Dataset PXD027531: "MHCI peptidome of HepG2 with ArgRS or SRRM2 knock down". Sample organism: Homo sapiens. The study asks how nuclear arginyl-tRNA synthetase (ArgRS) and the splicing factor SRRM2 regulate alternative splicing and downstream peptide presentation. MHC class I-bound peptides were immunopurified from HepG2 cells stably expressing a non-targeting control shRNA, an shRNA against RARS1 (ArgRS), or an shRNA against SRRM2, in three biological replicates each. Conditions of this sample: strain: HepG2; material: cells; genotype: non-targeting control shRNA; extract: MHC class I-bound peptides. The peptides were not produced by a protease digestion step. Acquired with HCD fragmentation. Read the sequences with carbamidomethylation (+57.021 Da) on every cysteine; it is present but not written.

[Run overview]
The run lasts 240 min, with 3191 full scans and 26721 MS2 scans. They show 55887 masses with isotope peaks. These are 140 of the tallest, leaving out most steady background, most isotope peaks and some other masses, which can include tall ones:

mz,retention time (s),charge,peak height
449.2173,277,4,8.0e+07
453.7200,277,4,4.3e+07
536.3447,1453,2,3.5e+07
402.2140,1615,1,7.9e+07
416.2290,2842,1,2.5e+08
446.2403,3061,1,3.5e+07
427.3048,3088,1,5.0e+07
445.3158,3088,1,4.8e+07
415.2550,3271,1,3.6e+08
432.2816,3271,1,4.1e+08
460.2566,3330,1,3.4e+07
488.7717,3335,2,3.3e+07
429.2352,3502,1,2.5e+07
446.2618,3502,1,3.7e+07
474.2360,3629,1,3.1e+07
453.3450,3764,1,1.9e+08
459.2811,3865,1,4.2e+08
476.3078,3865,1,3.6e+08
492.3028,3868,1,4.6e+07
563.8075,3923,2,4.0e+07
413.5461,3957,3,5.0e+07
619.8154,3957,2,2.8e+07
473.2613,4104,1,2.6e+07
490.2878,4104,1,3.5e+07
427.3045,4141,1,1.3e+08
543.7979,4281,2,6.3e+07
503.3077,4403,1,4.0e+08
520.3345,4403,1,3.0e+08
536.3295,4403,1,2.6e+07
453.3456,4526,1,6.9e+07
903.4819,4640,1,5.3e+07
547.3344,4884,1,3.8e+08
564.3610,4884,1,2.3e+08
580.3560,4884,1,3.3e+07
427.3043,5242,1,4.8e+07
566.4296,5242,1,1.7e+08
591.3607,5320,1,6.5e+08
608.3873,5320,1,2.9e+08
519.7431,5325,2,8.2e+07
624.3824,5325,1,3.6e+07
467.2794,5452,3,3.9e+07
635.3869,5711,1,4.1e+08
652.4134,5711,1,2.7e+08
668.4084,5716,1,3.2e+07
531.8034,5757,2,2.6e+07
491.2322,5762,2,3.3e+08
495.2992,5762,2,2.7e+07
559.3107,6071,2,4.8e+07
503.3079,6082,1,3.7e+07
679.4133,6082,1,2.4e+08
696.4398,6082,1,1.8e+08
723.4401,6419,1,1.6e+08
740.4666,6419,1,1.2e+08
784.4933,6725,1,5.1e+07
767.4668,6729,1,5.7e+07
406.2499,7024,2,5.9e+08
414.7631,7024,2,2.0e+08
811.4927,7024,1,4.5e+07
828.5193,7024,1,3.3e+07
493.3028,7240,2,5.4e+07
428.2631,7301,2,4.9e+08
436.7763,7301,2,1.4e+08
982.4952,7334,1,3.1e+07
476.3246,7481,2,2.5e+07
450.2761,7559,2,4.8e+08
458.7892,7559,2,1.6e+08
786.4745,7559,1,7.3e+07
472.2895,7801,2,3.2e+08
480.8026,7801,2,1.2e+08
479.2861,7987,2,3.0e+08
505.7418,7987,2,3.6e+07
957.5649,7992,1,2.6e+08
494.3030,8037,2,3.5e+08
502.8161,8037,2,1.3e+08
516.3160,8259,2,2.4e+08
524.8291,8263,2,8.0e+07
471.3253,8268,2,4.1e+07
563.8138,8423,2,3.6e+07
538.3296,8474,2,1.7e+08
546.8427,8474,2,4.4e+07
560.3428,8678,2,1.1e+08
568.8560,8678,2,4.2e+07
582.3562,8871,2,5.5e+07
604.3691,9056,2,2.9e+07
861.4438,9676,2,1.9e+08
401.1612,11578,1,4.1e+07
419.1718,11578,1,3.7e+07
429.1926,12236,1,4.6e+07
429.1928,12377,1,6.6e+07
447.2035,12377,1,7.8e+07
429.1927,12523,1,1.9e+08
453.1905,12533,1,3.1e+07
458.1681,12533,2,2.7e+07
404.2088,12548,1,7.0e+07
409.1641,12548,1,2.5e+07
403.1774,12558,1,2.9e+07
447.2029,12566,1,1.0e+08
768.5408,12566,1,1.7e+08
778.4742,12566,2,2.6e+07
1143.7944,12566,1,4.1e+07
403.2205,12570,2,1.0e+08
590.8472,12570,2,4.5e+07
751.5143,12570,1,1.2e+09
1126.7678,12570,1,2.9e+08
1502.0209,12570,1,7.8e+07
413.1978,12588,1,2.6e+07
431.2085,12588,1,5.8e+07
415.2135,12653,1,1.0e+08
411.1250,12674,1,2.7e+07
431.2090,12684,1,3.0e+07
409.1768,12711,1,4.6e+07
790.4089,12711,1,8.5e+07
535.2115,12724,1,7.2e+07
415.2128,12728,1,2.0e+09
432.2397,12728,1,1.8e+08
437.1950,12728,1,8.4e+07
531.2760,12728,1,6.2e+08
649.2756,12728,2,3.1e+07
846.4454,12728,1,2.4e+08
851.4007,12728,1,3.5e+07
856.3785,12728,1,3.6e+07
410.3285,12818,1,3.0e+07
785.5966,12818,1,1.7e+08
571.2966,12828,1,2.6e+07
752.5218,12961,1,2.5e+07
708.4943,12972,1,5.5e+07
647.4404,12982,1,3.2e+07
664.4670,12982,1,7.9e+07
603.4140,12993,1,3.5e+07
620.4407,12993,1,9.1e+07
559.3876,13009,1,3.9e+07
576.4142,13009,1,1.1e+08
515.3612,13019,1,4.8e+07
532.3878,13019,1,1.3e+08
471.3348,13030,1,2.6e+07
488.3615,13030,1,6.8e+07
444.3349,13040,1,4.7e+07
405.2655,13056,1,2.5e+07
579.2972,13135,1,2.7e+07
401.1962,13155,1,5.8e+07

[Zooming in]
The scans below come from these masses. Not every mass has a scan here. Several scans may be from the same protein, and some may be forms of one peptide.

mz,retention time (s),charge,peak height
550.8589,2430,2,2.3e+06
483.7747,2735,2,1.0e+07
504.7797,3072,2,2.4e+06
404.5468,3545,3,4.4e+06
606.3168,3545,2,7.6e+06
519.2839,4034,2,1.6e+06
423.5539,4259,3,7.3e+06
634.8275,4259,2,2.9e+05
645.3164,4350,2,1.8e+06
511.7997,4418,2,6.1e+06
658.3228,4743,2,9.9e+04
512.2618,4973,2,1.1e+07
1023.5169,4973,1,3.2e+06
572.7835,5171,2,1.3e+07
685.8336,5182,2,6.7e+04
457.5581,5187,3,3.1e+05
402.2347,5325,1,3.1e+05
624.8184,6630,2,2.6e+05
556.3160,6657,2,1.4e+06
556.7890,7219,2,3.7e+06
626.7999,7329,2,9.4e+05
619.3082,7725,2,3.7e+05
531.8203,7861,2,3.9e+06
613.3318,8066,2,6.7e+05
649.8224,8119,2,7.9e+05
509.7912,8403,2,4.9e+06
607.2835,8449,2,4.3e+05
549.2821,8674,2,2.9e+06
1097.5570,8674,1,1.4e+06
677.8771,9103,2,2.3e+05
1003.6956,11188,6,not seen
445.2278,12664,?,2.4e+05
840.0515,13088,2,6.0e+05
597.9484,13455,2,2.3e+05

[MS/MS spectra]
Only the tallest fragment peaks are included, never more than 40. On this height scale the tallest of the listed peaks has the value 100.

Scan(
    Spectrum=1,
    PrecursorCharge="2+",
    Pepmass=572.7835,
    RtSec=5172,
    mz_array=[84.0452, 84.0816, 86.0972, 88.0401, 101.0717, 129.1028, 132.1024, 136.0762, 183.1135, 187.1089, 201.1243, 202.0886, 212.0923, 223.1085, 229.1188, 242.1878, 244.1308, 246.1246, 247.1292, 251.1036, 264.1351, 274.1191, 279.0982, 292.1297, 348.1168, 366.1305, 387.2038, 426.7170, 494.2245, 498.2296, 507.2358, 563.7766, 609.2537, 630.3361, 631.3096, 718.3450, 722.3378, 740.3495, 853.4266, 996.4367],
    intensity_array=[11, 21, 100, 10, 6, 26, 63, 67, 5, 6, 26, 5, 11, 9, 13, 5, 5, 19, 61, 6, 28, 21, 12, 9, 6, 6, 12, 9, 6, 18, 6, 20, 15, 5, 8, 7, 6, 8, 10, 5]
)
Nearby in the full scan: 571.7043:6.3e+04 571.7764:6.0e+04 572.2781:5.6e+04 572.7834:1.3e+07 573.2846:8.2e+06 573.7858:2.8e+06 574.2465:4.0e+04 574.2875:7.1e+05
Annotated peaks:
y(1)	132.1024
y(2)	247.1292
y(6)	740.3495
y(7)	853.4266
b(2)	292.1297
b(8)++	507.2358
y(2)-H2O	229.1188
y(6)-H2O	722.3378
b(2)-H2O	274.1191
b(3)-H2O	387.2038
b(5)-NH3	631.3096
b(6)-NH3	718.3450
b(8)-NH3	996.4367
b(8)-H2O++	498.2296
a(1)	101.0717
a(2)	264.1351
p-H2O++	563.7766
SY-CO internal	223.1085
IK internal	242.1878
KD internal	244.1308
SY internal	251.1036
YD internal	279.0982
DSY internal	366.1305
KDSY internal	494.2245
imm(Q-NH3)	84.0452
imm(K-NH3)	84.0816
imm(L/I)	86.0972
imm(D)	88.0401
imm(Y)	136.0762
Leading candidate: QYIKDSYDL - firm
Protein: Apolipoprotein B-100 (APOB, P04114)

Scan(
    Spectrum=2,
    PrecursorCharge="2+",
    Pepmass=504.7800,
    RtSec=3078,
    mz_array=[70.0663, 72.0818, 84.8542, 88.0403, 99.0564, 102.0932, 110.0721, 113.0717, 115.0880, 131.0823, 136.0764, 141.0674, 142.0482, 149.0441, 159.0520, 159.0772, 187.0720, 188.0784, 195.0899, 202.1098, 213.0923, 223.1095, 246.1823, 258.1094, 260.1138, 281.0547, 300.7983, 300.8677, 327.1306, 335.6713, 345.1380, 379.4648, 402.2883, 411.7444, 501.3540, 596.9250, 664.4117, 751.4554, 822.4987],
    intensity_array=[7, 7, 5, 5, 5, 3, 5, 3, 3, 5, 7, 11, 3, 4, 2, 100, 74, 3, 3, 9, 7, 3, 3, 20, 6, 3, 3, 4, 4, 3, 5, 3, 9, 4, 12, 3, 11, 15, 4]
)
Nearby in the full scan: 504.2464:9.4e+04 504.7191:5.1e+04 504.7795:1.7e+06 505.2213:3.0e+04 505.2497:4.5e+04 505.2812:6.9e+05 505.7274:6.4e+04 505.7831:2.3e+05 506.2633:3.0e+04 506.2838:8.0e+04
Annotated peaks:
y(2)	246.1823
y(3)	402.2883
y(4)	501.3540
y(5)	664.4117
y(6)	751.4554
y(7)	822.4987
y(7)++	411.7444
b(2)	187.0720
b(3)	258.1094
b(4)	345.1380
b(4)-H2O	327.1306
a(1)	88.0403
a(2)	159.0772
imm(V)	72.0818
imm(Y)	136.0764
Leading candidate: DAASYVRKV - firm
Protein: cAMP-dependent protein kinase type I-alpha regulatory subunit (PRKAR1A, P10644)

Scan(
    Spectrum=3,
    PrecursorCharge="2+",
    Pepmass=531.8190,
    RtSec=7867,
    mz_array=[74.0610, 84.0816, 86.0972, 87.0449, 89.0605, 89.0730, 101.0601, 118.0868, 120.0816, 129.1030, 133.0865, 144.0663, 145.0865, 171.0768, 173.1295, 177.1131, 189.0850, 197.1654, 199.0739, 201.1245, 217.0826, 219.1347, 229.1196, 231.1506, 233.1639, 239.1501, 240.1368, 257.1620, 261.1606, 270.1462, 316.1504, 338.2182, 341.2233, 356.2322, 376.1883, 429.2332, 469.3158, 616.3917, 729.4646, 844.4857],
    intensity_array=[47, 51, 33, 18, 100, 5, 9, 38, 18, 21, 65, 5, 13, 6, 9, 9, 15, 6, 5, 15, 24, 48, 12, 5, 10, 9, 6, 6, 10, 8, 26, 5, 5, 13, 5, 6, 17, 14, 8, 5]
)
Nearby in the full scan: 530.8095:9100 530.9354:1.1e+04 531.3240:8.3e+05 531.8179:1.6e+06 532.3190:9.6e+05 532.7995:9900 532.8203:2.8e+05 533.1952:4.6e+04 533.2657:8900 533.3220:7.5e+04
Annotated peaks:
y(1)	118.0868
y(2)	219.1347
b(2)	257.1620
b(3)	356.2322
b(4)	469.3158
b(5)	616.3917
b(6)	729.4646
b(7)	844.4857
y(2)-H2O	201.1245
y(3)-H2O	316.1504
y(4)-H2O	429.2332
b(2)-H2O	239.1501
b(2)-NH3	240.1368
b(3)-H2O	338.2182
FLD internal	376.1883
imm(T)	74.0610
imm(K-NH3)	84.0816
imm(L/I)	86.0972
imm(F)	120.0816
Leading candidate: KQVLFLDTV - firm
Protein: Apolipoprotein B-100 (APOB, P04114)

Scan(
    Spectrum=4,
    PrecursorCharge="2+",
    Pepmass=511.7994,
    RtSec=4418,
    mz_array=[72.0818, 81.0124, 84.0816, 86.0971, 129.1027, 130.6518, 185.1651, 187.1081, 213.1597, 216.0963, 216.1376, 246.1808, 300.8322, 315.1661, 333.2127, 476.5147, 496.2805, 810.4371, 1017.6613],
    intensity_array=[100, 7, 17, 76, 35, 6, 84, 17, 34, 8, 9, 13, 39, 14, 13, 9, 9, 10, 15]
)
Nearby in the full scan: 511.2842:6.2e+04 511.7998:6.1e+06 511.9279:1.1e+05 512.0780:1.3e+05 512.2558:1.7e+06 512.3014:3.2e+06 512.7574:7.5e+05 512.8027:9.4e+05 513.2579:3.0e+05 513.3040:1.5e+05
Annotated peaks:
y(2)	246.1808
y(3)	333.2127
y(4)	496.2805
y(7)	810.4371
b(2)	213.1597
a(2)	185.1651
SQ internal	216.0963
SQV internal	315.1661
imm(V)	72.0818
imm(K-NH3)	84.0816
imm(L/I)	86.0971
Leading candidate: VLSQVYSKV - firm
Protein: Apolipoprotein B-100 (APOB, P04114)

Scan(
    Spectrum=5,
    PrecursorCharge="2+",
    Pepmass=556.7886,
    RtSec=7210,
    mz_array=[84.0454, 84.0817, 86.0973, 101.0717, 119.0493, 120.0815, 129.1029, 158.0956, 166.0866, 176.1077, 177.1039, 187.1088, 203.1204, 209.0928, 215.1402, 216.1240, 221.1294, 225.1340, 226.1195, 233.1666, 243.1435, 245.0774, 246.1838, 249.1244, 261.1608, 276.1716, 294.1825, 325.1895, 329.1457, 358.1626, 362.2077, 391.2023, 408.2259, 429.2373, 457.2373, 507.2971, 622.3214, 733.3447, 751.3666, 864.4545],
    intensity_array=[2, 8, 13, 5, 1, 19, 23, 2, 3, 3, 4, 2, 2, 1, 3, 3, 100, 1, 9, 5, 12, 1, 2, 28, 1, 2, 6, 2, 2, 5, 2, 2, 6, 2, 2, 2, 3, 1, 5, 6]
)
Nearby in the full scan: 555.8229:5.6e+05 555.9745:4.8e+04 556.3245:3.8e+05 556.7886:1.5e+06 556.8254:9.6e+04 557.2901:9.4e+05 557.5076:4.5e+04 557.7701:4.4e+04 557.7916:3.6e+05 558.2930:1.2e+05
Annotated peaks:
y(1)	166.0866
y(2)	294.1825
y(3)	408.2259
y(4)	507.2971
y(5)	622.3214
y(6)	751.3666
y(7)	864.4545
b(2)	249.1244
b(3)	362.2077
y(2)-H2O	276.1716
y(3)-NH3	391.2023
a(2)	221.1294
FI-CO internal	233.1666
ED internal	245.0774
FI internal	261.1608
DVN internal	329.1457
IED internal	358.1626
imm(E-H2O)	84.0454
imm(K-NH3)	84.0817
imm(L/I)	86.0973
imm(F)	120.0815
Leading candidate: TFIEDVNKF - firm
Protein: Apolipoprotein B-100 (APOB, P04114)

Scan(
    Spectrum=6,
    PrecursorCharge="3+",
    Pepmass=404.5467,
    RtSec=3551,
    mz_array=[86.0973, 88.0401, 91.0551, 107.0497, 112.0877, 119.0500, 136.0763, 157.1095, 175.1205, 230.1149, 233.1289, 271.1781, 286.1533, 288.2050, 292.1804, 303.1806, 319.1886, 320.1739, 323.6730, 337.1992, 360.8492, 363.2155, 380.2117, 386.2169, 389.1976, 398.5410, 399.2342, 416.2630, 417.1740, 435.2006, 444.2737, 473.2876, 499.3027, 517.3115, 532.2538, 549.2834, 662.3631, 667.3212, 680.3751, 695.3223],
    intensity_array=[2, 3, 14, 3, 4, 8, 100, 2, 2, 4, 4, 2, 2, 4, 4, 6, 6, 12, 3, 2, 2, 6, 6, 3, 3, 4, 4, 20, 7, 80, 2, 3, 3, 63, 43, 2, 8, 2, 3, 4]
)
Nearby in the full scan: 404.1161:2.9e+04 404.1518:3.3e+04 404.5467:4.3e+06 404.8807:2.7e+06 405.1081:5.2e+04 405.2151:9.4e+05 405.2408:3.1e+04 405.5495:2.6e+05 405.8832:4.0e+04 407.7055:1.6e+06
Annotated peaks:
y(2)	288.2050
y(3)	416.2630
y(4)	517.3115
y(5)	680.3751
b(2)	320.1739
b(3)	435.2006
b(4)	532.2538
b(5)	695.3223
y(2)-NH3	271.1781
y(3)-NH3	399.2342
y(4)-H2O	499.3027
y(5)-H2O	662.3631
y(6)-H2O++	380.2117
a(2)	292.1804
a(5)	667.3212
p-H2O+++	398.5410
TQ internal	230.1149
TQR internal	386.2169
YTQR internal	549.2834
imm(L/I)	86.0973
imm(D)	88.0401
imm(R-NH3)	112.0877
imm(Y)	136.0763
Leading candidate: RYDPYTQRI - firm
Protein: Phenylalanine-4-hydroxylase (PAH, P00439)

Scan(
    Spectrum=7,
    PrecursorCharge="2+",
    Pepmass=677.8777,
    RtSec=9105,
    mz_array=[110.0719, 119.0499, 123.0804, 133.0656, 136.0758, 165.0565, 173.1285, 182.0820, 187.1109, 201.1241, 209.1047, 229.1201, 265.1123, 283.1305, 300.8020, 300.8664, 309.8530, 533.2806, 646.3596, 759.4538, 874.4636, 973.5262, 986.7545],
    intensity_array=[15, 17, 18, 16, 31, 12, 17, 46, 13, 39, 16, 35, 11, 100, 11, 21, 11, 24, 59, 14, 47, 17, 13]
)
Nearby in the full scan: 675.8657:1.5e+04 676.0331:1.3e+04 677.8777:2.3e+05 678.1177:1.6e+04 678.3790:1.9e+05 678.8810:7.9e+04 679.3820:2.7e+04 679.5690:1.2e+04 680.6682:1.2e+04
Annotated peaks:
y(1)	182.0820
y(2)	283.1305
b(2)	209.1047
b(5)	533.2806
b(6)	646.3596
b(7)	759.4538
VT-CO internal	173.1285
VT internal	201.1241
ID internal	229.1201
imm(H)	110.0719
imm(Y)	136.0758
Leading candidate: HANPLLIDVVTY - firm
Protein: Apolipoprotein B-100 (APOB, P04114)

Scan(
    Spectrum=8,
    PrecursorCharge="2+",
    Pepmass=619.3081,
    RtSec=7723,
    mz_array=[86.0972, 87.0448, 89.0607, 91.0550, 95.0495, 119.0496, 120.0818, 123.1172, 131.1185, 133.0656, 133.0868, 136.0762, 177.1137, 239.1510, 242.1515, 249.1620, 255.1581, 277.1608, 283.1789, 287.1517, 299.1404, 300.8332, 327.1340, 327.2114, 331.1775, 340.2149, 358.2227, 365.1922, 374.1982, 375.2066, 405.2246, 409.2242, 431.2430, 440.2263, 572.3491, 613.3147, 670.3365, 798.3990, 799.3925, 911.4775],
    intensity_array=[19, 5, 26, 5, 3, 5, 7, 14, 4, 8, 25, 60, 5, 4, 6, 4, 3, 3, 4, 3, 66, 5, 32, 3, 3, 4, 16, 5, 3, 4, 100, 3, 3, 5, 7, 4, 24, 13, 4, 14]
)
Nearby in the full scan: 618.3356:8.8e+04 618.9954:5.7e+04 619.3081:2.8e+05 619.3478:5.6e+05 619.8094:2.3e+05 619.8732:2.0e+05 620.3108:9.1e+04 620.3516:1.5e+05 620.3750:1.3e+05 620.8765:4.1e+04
Annotated peaks:
y(3)	409.2242
y(5)	613.3147
y(6)	670.3365
y(7)	798.3990
y(8)	911.4775
b(2)	327.1340
b(3)	440.2263
a(2)	299.1404
LQ internal	242.1515
imm(L/I)	86.0972
imm(F)	120.0818
imm(Y)	136.0762
Leading candidate: YYLQGGFSRF - firm
Protein: Dual specificity protein phosphatase 9 (DUSP9, Q99956)

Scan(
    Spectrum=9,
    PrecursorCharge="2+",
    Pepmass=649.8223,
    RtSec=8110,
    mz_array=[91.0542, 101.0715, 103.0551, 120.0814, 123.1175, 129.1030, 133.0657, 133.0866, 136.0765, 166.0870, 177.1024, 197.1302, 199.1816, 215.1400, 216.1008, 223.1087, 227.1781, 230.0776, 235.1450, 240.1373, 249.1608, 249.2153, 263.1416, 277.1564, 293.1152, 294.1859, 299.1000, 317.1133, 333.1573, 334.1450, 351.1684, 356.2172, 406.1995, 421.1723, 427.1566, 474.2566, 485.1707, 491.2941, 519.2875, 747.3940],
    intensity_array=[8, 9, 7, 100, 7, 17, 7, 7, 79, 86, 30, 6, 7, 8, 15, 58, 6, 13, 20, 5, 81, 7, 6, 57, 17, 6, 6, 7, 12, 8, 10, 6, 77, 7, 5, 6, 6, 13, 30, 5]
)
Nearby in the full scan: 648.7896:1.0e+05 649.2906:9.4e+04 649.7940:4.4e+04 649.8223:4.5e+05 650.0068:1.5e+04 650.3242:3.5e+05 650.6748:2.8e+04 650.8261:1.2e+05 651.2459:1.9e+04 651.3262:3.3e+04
Annotated peaks:
y(1)	166.0870
y(2)	223.1087
y(3)	351.1684
b(2)	277.1564
b(3)	406.1995
b(4)	519.2875
b(6)	747.3940
y(3)-H2O	333.1573
y(3)-NH3	334.1450
y(4)-NH3	421.1723
a(2)	249.1608
II-CO internal	199.1816
SQ internal	216.1008
II internal	227.1781
DN internal	230.0776
YE internal	293.1152
DNS-H2O internal	299.1000
DNS internal	317.1133
EII internal	356.2172
imm(Q)	101.0715
imm(F)	120.0814
imm(Y)	136.0765
Leading candidate: IYEIIDNSQGF - firm
Protein: Phosphoserine aminotransferase (PSAT1, Q9Y617)

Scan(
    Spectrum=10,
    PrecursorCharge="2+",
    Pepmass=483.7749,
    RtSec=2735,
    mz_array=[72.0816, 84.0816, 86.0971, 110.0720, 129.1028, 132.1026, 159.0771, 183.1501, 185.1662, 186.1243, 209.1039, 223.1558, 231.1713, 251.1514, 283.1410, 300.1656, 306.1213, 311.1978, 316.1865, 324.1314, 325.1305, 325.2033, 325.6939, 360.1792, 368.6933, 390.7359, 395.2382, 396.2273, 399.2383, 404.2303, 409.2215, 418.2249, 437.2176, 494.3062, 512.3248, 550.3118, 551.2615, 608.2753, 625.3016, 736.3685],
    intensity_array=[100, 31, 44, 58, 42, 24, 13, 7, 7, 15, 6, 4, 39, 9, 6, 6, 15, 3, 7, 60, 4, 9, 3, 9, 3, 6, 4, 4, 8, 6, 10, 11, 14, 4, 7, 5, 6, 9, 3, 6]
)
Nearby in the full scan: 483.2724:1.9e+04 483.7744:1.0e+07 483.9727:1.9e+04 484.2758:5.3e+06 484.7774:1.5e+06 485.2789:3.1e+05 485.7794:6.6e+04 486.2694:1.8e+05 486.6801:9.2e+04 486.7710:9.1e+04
Annotated peaks:
y(1)	132.1026
y(2)	231.1713
y(7)++	390.7359
b(3)	324.1314
b(4)	437.2176
b(5)	551.2615
b(6)	608.2753
b(7)	736.3685
b(7)++	368.6933
b(8)++	418.2249
b(3)-H2O	306.1213
b(7)-NH3++	360.1792
b(8)-H2O++	409.2215
a(2)	159.0771
GK internal	186.1243
AH internal	209.1039
HL-CO internal	223.1558
HL internal	251.1514
NGK internal	300.1656
NGKV internal	399.2383
imm(V)	72.0816
imm(K-NH3)	84.0816
imm(L/I)	86.0971
imm(H)	110.0720
Leading candidate: DAHLNGKVI - firm
Protein: Apolipoprotein B-100 (APOB, P04114)

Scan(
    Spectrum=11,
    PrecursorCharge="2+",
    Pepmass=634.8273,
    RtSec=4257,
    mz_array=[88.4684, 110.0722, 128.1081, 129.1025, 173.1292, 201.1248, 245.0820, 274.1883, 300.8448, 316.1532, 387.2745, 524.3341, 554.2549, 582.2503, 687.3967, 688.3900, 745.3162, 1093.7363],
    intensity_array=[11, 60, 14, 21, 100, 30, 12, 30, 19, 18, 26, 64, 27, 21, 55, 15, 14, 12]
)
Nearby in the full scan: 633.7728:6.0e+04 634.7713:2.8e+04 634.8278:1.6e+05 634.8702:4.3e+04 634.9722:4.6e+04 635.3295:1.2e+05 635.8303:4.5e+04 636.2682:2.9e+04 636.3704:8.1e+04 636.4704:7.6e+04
Annotated peaks:
y(2)	274.1883
y(3)	387.2745
y(4)	524.3341
y(5)	687.3967
b(2)	201.1248
b(3)	316.1532
b(5)	582.2503
b(6)	745.3162
a(2)	173.1292
imm(H)	110.0722
Leading candidate: SLDEHYHIRV - firm
Protein: Apolipoprotein B-100 (APOB, P04114)

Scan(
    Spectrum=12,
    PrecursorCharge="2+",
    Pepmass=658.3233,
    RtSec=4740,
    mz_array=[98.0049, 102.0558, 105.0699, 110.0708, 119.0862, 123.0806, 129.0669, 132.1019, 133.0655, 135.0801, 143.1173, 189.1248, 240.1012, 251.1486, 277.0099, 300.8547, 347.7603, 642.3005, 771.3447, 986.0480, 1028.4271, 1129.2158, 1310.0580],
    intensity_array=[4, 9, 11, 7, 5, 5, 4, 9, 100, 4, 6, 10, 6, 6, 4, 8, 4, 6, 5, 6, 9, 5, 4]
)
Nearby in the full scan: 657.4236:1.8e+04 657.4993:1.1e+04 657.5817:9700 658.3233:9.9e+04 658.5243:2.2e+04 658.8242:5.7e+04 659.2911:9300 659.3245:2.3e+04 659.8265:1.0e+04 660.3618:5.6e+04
Annotated peaks:
y(1)	132.1019
y(2)	189.1248
b(2)	251.1486
b(5)	642.3005
b(6)	771.3447
b(8)	1028.4271
imm(E)	102.0558
imm(H)	110.0708
Leading candidate: HLYNNEEQVGL - firm
Protein: Aldo-keto reductase family 1 member C1 (AKR1C1, Q04828) (or a close relative)

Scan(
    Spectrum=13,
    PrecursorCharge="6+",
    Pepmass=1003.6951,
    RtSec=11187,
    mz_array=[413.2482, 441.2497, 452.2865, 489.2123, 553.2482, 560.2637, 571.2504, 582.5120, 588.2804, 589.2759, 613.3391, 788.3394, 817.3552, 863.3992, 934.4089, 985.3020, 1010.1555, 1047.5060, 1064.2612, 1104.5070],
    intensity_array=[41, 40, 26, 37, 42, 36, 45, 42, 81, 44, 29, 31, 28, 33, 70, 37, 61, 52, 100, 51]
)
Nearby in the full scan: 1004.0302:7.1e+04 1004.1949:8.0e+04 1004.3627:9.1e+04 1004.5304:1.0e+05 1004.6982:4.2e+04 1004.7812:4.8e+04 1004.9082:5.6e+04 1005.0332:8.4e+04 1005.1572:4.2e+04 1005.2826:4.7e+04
Annotated peaks: -
Leading candidate: none found

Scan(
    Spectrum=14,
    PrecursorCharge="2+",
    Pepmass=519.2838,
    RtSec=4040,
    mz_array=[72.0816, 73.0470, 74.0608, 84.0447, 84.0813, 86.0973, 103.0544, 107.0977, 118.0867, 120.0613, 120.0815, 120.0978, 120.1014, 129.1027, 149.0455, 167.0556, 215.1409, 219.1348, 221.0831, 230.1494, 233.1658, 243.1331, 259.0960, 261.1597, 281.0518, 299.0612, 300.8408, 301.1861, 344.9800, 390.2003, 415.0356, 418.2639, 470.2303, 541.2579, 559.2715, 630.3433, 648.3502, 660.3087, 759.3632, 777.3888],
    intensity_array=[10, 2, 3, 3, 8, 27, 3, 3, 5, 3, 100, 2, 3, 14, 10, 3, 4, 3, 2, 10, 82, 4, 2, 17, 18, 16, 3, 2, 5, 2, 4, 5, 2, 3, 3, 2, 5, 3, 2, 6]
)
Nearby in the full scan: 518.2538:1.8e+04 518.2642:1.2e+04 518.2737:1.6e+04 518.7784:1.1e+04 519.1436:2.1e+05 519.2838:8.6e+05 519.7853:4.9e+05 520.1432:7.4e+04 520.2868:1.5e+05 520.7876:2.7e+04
Annotated peaks:
y(1)	118.0867
y(2)	219.1348
y(4)	418.2639
y(6)	648.3502
y(7)	777.3888
b(2)	261.1597
b(3)	390.2003
y(6)-H2O	630.3433
a(2)	233.1658
TK internal	230.1494
LE internal	243.1331
TKA internal	301.1861
imm(V)	72.0816
imm(T)	74.0608
imm(E-H2O)	84.0447
imm(K-NH3)	84.0813
imm(L/I)	86.0973
imm(F)	120.0815
Leading candidate: FLEETKATV - firm
Protein: Apolipoprotein B-100 (APOB, P04114)

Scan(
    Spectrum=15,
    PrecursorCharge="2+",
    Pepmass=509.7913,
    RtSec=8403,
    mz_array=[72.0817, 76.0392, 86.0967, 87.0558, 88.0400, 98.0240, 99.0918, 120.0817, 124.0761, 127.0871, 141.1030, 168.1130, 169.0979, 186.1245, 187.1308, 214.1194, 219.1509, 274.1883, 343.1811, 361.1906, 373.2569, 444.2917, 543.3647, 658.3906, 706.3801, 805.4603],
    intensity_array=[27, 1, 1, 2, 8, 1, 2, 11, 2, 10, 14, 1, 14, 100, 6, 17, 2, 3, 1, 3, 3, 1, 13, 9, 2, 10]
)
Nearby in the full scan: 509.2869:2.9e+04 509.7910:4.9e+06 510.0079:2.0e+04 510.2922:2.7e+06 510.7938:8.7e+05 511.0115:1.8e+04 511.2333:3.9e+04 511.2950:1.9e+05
Annotated peaks:
y(2)	274.1883
y(3)	373.2569
y(5)	543.3647
y(6)	658.3906
y(7)	805.4603
b(2)	214.1194
b(3)	361.1906
b(3)-H2O	343.1811
a(1)	87.0558
a(2)	186.1245
imm(V)	72.0817
imm(L/I)	86.0967
imm(D)	88.0400
imm(F)	120.0817
Leading candidate: NVFDGLVRV - firm
Protein: Apolipoprotein B-100 (APOB, P04114)

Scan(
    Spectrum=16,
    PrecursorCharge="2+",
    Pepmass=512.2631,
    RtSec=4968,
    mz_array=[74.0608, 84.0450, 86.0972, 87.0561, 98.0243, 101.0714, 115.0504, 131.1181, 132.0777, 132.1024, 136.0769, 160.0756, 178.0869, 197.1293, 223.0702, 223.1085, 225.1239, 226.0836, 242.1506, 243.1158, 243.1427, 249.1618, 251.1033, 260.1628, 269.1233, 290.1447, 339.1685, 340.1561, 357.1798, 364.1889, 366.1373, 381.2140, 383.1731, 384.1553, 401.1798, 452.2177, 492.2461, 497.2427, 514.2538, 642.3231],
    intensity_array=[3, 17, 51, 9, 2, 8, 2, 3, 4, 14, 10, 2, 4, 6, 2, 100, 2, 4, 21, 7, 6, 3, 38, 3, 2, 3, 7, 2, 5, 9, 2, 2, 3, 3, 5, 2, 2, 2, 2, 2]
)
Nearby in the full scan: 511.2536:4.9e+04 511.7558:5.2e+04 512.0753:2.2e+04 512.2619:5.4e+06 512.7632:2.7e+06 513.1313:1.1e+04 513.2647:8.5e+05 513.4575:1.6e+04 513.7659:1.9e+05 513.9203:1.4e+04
Annotated peaks:
y(1)	132.1024
y(2)	260.1628
b(2)	251.1033
b(3)	364.1889
b(4)	492.2461
y(2)-H2O	242.1506
y(3)-NH3	357.1798
y(6)-H2O	642.3231
a(2)	223.1085
QGTN internal	401.1798
imm(T)	74.0608
imm(Q-NH3)	84.0450
imm(L/I)	86.0972
imm(N)	87.0561
imm(Q)	101.0714
imm(Y)	136.0769
Leading candidate: SYLQGTNQI - firm
Protein: Apolipoprotein B-100 (APOB, P04114)

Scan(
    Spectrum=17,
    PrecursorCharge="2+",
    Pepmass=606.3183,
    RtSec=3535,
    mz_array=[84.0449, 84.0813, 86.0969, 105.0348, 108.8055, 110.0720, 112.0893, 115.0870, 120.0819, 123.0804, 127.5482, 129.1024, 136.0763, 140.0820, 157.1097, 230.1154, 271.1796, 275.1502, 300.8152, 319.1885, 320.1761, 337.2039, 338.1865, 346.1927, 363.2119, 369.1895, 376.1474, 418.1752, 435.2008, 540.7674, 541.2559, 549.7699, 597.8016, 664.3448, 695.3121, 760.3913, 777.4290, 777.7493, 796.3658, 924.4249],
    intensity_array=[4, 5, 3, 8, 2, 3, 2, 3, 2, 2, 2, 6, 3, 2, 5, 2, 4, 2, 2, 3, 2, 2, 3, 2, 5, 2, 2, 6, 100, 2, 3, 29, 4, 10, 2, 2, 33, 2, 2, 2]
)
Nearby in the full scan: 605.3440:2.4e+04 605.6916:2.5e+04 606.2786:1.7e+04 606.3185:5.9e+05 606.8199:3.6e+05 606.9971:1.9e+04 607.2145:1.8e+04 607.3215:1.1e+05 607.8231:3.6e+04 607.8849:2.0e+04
The same neutral mass as scan 6, at another charge and at about the same time. Recurring here: scan 6's b(2), b(3) and b(5).
Annotated peaks:
y(6)	777.4290
b(2)	320.1761
b(3)	435.2008
b(5)	695.3121
b(6)	796.3658
b(7)	924.4249
b(8)++	540.7674
y(2)-NH3	271.1796
b(3)-NH3	418.1752
p-NH3++	597.8016
TQ internal	230.1154
imm(Q-NH3)	84.0449
imm(L/I)	86.0969
imm(Y)	136.0763
Leading candidate: RYDPYTQRI - firm
Protein: Phenylalanine-4-hydroxylase (PAH, P00439)

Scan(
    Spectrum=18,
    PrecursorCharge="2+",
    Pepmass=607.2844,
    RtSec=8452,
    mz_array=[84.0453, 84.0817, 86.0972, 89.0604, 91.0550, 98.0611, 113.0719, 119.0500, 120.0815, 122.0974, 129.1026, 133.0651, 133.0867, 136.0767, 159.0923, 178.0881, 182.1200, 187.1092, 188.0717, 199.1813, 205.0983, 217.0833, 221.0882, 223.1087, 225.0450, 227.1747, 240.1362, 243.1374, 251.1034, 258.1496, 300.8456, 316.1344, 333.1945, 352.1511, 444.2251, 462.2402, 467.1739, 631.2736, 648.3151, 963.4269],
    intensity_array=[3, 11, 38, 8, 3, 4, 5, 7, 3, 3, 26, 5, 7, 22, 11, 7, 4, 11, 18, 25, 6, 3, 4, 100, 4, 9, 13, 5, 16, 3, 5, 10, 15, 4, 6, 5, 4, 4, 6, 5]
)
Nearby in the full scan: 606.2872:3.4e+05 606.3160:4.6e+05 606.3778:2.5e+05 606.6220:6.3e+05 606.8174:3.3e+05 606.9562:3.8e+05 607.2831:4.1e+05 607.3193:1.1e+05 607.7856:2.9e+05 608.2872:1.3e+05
Annotated peaks:
y(1)	205.0983
y(2)	333.1945
y(3)	462.2402
y(4)	648.3151
b(2)	251.1034
b(3)	352.1511
b(4)	467.1739
y(3)-H2O	444.2251
a(2)	223.1087
TD internal	217.0833
imm(E-H2O)	84.0453
imm(K-NH3)	84.0817
imm(Y)	136.0767
imm(W)	159.0923
Leading candidate: SYTDVWEKW - firm
Protein: Glycosyltransferase 8 domain-containing protein 1 (GLT8D1, Q68CQ7)

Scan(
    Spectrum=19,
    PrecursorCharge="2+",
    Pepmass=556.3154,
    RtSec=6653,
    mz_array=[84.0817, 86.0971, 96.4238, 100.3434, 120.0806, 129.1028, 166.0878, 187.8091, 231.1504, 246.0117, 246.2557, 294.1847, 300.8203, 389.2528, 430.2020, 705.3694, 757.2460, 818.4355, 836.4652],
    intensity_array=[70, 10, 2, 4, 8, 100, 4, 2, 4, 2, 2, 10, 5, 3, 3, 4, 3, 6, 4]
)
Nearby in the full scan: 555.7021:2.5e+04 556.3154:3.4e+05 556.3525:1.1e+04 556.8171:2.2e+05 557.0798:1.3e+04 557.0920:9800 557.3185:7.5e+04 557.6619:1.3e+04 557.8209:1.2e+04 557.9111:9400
Annotated peaks:
y(1)	166.0878
y(2)	294.1847
y(7)	836.4652
b(3)	389.2528
b(6)	705.3694
b(7)	818.4355
imm(K-NH3)	84.0817
imm(L/I)	86.0971
imm(F)	120.0806
Leading candidate: KFLDSNIKF - firm
Protein: Apolipoprotein B-100 (APOB, P04114)

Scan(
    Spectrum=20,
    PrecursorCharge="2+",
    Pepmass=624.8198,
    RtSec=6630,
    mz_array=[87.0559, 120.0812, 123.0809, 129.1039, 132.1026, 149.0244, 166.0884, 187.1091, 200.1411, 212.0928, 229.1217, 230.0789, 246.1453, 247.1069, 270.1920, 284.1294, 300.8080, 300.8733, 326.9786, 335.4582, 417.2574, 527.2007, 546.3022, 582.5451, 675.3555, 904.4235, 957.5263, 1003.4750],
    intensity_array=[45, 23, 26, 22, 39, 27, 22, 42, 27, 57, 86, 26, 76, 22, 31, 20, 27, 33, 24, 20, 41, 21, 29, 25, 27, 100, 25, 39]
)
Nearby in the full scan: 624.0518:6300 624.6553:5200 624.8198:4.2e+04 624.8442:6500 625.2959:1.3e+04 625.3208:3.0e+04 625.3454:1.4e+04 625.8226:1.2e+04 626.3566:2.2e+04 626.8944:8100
Annotated peaks:
y(1)	132.1026
y(2)	246.1453
b(2)	270.1920
b(3)	417.2574
b(4)	546.3022
b(5)	675.3555
b(7)	904.4235
b(8)	1003.4750
y(2)-NH3	229.1217
ND internal	230.0789
imm(N)	87.0559
imm(F)	120.0812
Leading candidate: RLFEENDVNL - firm
Protein: Phenylalanine-4-hydroxylase (PAH, P00439)

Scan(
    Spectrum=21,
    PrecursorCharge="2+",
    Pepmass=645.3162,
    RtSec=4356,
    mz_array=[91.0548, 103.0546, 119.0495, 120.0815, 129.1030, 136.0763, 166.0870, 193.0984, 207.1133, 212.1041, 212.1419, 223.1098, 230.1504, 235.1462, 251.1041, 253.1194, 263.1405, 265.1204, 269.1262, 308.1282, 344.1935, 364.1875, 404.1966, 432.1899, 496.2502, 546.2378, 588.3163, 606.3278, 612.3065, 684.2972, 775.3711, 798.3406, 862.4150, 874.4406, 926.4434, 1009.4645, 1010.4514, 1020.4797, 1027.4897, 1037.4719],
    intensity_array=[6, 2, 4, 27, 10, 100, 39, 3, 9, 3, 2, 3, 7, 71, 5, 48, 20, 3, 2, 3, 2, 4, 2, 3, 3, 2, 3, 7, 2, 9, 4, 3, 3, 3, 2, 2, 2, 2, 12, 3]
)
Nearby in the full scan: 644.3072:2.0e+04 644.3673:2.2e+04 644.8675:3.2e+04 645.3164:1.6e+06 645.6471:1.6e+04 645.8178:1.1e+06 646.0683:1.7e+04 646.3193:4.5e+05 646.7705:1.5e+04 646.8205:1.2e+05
Annotated peaks:
y(1)	166.0870
y(2)	253.1194
y(6)	684.2972
y(7)	798.3406
y(8)	926.4434
y(9)	1027.4897
b(2)	263.1405
b(3)	364.1875
b(5)	606.3278
b(8)	874.4406
y(9)-NH3	1010.4514
b(5)-H2O	588.3163
b(9)-NH3	1020.4797
a(2)	235.1462
NP internal	212.1041
TK-H2O internal	212.1419
YS-CO internal	223.1098
TK internal	230.1504
YS internal	251.1041
YT internal	265.1204
PNG internal	269.1262
GYS internal	308.1282
TKN internal	344.1935
PNGY internal	432.1899
imm(F)	120.0815
imm(Y)	136.0763
Leading candidate: VYTKNPNGYSF - firm
Protein: Apolipoprotein B-100 (APOB, P04114)

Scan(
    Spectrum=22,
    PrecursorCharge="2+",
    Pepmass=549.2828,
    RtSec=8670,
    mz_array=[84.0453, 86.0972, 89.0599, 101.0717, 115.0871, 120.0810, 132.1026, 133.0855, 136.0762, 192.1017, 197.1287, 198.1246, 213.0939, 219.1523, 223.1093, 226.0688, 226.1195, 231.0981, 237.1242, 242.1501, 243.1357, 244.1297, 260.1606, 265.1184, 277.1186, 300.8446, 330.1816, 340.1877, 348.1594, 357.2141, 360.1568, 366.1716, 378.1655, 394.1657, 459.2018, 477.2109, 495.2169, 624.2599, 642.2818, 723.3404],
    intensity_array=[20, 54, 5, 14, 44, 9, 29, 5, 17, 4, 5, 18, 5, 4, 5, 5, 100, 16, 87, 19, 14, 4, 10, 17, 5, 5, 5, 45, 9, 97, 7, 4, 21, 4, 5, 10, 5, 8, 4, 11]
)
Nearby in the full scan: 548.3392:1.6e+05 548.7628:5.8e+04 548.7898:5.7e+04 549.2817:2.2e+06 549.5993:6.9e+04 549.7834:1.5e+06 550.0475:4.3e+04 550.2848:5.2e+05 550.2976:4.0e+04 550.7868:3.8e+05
Annotated peaks:
y(1)	132.1026
y(2)	260.1606
y(3)	357.2141
b(2)	265.1184
b(3)	366.1716
b(4)	495.2169
b(5)	642.2818
y(2)-H2O	242.1501
y(2)-NH3	243.1357
y(3)-NH3	340.1877
b(3)-H2O	348.1594
b(5)-H2O	624.2599
b(6)-H2O	723.3404
a(2)	237.1242
VP internal	197.1287
PQ-CO internal	198.1246
PQ internal	226.1195
TE internal	231.0981
EF internal	277.1186
TEF-H2O internal	360.1568
TEF internal	378.1655
YTE internal	394.1657
imm(E-H2O)	84.0453
imm(L/I)	86.0972
imm(Q)	101.0717
imm(F)	120.0810
imm(Y)	136.0762
Leading candidate: TYTEFVPQI - firm
Protein: Retrotransposon-derived protein PEG10 (PEG10, Q86TG7)

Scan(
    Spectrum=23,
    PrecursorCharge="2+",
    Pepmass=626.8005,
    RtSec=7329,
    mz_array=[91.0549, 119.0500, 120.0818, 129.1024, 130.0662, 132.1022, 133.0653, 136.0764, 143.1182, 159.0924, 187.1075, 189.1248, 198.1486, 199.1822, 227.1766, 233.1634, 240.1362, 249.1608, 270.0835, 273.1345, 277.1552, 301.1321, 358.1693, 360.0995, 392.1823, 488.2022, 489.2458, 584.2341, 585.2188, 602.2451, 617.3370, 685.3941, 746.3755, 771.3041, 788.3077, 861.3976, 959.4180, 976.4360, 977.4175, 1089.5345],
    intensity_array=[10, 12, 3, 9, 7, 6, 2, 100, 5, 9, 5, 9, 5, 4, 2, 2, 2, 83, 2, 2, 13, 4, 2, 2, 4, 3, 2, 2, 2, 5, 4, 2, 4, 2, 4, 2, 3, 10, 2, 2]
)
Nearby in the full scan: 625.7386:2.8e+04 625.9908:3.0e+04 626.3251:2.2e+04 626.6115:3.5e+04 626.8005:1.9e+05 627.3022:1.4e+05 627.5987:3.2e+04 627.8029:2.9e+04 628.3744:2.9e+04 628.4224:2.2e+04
Annotated peaks:
y(1)	132.1022
y(2)	189.1248
y(4)	489.2458
y(5)	617.3370
y(6)	746.3755
y(7)	861.3976
y(8)	976.4360
y(9)	1089.5345
b(2)	277.1552
b(3)	392.1823
y(8)-NH3	959.4180
a(2)	249.1608
NW-CO internal	273.1345
NW internal	301.1321
DDEK internal	488.2022
imm(Y)	136.0764
imm(W)	159.0924
Leading candidate: YLDDEKNWGL - firm
Protein: Alpha-1-acid glycoprotein 2 (ORM2, P19652)

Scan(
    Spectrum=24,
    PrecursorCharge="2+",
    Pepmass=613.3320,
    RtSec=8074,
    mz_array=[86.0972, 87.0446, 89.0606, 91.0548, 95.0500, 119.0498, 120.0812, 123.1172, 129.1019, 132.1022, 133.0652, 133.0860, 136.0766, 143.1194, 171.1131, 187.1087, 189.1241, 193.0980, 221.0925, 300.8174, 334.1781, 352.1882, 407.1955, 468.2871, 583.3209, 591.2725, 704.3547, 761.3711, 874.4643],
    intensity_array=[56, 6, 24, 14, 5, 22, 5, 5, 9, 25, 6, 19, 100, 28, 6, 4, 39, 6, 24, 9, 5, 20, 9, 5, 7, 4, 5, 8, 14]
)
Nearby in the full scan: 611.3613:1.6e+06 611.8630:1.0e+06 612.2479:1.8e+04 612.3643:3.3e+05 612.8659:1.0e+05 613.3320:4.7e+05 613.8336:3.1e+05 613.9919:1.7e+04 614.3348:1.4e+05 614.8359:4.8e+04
Annotated peaks:
y(1)	132.1022
y(2)	189.1241
y(3)	352.1882
b(3)	407.1955
b(5)	591.2725
b(6)	704.3547
b(7)	761.3711
b(8)	874.4643
y(2)-H2O	171.1131
y(3)-H2O	334.1781
YG-CO internal	193.0980
YG internal	221.0925
imm(L/I)	86.0972
imm(Y)	136.0766
Leading candidate: KYDPSIGIYGL - firm
Protein: Large ribosomal subunit protein uL5 (RPL11, P62913)

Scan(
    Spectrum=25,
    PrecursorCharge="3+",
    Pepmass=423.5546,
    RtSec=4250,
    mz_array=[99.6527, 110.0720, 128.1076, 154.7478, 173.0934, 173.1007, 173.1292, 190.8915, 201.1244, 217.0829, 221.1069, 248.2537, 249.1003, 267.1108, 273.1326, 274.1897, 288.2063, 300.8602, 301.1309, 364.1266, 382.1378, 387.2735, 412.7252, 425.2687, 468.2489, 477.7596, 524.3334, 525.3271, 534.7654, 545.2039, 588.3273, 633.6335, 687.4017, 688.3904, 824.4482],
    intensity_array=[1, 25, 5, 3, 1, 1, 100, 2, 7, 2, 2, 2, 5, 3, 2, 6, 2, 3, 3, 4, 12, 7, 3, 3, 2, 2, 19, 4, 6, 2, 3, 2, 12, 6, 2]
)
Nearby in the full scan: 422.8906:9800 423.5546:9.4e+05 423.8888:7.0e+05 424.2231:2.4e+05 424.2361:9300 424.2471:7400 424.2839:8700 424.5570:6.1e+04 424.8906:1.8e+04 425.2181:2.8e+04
The same neutral mass as scan 11, in a different charge state and at about the same time. Recurring here: that scan's b(2), y(2), y(3), y(4) and y(5).
Annotated peaks:
y(2)	274.1897
y(3)	387.2735
y(4)	524.3334
y(5)	687.4017
y(6)	824.4482
y(6)++	412.7252
y(8)++	534.7654
b(2)	201.1244
y(7)-H2O++	468.2489
a(2)	173.1292
EH-H2O internal	249.1003
EH internal	267.1108
HY internal	301.1309
DEH-H2O internal	364.1266
DEH internal	382.1378
DEHY internal	545.2039
imm(H)	110.0720
Leading candidate: SLDEHYHIRV - firm
Protein: Apolipoprotein B-100 (APOB, P04114)

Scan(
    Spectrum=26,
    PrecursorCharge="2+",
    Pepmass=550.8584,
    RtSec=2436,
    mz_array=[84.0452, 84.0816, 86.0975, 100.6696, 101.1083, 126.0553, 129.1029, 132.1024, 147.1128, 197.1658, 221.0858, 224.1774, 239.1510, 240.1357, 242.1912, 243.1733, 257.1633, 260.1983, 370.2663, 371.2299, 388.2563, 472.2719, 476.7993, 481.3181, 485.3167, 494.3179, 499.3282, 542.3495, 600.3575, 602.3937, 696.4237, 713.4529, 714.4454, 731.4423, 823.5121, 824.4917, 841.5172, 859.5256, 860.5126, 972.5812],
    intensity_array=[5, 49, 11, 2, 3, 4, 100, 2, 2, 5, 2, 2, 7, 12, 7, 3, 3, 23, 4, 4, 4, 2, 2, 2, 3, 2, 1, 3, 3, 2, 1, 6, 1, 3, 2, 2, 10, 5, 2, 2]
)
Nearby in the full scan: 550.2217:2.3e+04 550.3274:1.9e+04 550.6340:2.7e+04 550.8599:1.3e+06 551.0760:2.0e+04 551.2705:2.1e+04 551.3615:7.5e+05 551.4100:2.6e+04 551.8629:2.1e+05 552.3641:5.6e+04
Annotated peaks:
y(1)	132.1024
y(2)	260.1983
y(3)	388.2563
y(5)	602.3937
y(6)	731.4423
y(7)	859.5256
b(4)	499.3282
b(6)	713.4529
b(7)	841.5172
b(8)++	485.3167
y(2)-NH3	243.1733
y(3)-NH3	371.2299
b(2)-H2O	224.1774
b(4)-H2O	481.3181
b(6)-NH3	696.4237
b(7)-H2O	823.5121
b(7)-NH3	824.4917
b(8)-NH3++	476.7993
a(1)	101.1083
p-NH3++	542.3495
imm(E-H2O)	84.0452
imm(K-NH3)	84.0816
imm(L/I)	86.0975
Leading candidate: KLKETIQKL - firm
Protein: Apolipoprotein B-100 (APOB, P04114)

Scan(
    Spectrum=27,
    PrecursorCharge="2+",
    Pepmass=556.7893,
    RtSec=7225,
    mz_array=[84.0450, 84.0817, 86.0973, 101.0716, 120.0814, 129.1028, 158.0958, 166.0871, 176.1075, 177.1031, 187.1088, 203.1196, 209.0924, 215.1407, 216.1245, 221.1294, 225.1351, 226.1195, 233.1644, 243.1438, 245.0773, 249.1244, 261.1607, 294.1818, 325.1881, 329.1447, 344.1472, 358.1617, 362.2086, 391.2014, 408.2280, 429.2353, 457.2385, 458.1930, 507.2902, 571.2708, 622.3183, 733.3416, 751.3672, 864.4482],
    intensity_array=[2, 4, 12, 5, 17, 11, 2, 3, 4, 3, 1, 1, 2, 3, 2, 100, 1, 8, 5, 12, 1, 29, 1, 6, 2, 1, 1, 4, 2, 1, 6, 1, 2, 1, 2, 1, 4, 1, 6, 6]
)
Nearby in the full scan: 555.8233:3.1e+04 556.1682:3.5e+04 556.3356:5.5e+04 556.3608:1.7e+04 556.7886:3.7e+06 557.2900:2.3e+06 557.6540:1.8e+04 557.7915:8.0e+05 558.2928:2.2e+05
The same precursor as scan 5 and at about the same time. The peaks in common include that scan's b(3), y(1), y(2), y(3), y(4), y(5), y(6) and y(7).
Annotated peaks:
y(1)	166.0871
y(2)	294.1818
y(3)	408.2280
y(4)	507.2902
y(5)	622.3183
y(6)	751.3672
y(7)	864.4482
b(2)	249.1244
b(3)	362.2086
y(3)-NH3	391.2014
a(2)	221.1294
FI-CO internal	233.1644
NK internal	243.1438
ED internal	245.0773
FI internal	261.1607
DVN internal	329.1447
EDV internal	344.1472
IED internal	358.1617
DVNK internal	457.2385
EDVN internal	458.1930
imm(E-H2O)	84.0450
imm(K-NH3)	84.0817
imm(L/I)	86.0973
imm(F)	120.0814
Leading candidate: TFIEDVNKF - firm
Protein: Apolipoprotein B-100 (APOB, P04114)

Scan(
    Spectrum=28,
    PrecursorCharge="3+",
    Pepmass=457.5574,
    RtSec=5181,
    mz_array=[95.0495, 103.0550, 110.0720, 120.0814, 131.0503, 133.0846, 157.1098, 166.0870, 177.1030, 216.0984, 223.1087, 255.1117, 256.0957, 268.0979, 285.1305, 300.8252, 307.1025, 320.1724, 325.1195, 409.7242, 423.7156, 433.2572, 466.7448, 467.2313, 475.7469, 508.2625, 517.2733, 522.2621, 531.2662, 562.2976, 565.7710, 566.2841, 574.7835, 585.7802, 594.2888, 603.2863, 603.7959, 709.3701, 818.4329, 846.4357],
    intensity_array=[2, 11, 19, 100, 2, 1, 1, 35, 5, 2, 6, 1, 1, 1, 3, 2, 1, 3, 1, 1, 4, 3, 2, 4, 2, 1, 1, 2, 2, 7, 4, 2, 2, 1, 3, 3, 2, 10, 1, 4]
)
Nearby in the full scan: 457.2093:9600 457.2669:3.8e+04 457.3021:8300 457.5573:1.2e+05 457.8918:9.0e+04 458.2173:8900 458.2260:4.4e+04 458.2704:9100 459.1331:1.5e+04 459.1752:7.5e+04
Annotated peaks:
y(1)	166.0870
y(2)	223.1087
b(2)	320.1724
b(3)	433.2572
b(4)	562.2976
b(5)	709.3701
b(6)	846.4357
b(6)++	423.7156
b(7)++	467.2313
b(8)++	531.2662
b(9)++	574.7835
b(10)++	603.2863
b(8)-H2O++	522.2621
b(9)-H2O++	565.7710
b(10)-H2O++	594.2888
a(6)	818.4329
SQ internal	216.0984
imm(H)	110.0720
imm(F)	120.0814
Leading candidate: RYIEFHSQSGF - firm
Protein: Nucleolar protein 10 (NOL10, Q9BSC4)

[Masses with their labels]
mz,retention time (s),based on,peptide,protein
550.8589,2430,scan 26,KLKETIQKL,APOB
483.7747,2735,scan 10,DAHLNGKVI,APOB
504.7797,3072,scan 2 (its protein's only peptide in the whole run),DAASYVRKV,PRKAR1A (rests on one peptide)
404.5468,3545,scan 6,RYDPYTQRI,PAH
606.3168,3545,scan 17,RYDPYTQRI,PAH
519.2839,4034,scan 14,FLEETKATV,APOB
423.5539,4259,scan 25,SLDEHYHIRV,APOB
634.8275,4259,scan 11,SLDEHYHIRV,APOB
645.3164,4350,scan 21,VYTKNPNGYSF,APOB
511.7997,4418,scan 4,VLSQVYSKV,APOB
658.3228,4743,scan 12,HLYNNEEQVGL,AKR1C1 (or a close relative)
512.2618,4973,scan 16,SYLQGTNQI,APOB
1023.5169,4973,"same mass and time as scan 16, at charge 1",SYLQGTNQI,APOB
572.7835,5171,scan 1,QYIKDSYDL,APOB
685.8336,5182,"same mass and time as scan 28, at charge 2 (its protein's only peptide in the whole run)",RYIEFHSQSGF,NOL10 (rests on one peptide)
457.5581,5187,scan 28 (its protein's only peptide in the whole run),RYIEFHSQSGF,NOL10 (rests on one peptide)
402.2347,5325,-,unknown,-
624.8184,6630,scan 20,RLFEENDVNL,PAH
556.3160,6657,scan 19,KFLDSNIKF,APOB
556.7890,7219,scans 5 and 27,TFIEDVNKF,APOB
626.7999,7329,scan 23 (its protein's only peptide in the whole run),YLDDEKNWGL,ORM2 (rests on one peptide)
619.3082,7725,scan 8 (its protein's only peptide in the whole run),YYLQGGFSRF,DUSP9 (rests on one peptide)
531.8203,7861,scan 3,KQVLFLDTV,APOB
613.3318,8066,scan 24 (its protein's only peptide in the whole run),KYDPSIGIYGL,RPL11 (rests on one peptide)
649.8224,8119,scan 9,IYEIIDNSQGF,PSAT1
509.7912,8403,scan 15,NVFDGLVRV,APOB
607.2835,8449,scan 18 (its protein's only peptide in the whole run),SYTDVWEKW,GLT8D1 (rests on one peptide)
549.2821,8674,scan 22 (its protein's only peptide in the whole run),TYTEFVPQI,PEG10 (rests on one peptide)
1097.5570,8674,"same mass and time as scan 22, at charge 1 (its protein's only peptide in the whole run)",TYTEFVPQI,PEG10 (rests on one peptide)
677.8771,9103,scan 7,HANPLLIDVVTY,APOB
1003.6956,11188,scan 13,unknown,-
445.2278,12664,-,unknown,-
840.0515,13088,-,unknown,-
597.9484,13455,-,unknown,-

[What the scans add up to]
- Scans 1, 3, 4, 5, 7, 10, 11, 14, 15, 16, 19, 21, 25, 26 and 27: 13 peptides of Apolipoprotein B-100 (APOB, P04114). These scans cover residues 174-182, 402-413, 1429-1437, 1525-1533, 2183-2191, 2211-2220, 2369-2377, 2411-2419, 2469-2477, 3022-3030, 3709-3719, 4170-4178 and 4227-4235 of its 4563 residues.
- Scans 6, 17 and 20: 2 peptides of Phenylalanine-4-hydroxylase (PAH, P00439). These scans cover residues 53-62 and 413-421 of its 452 residues.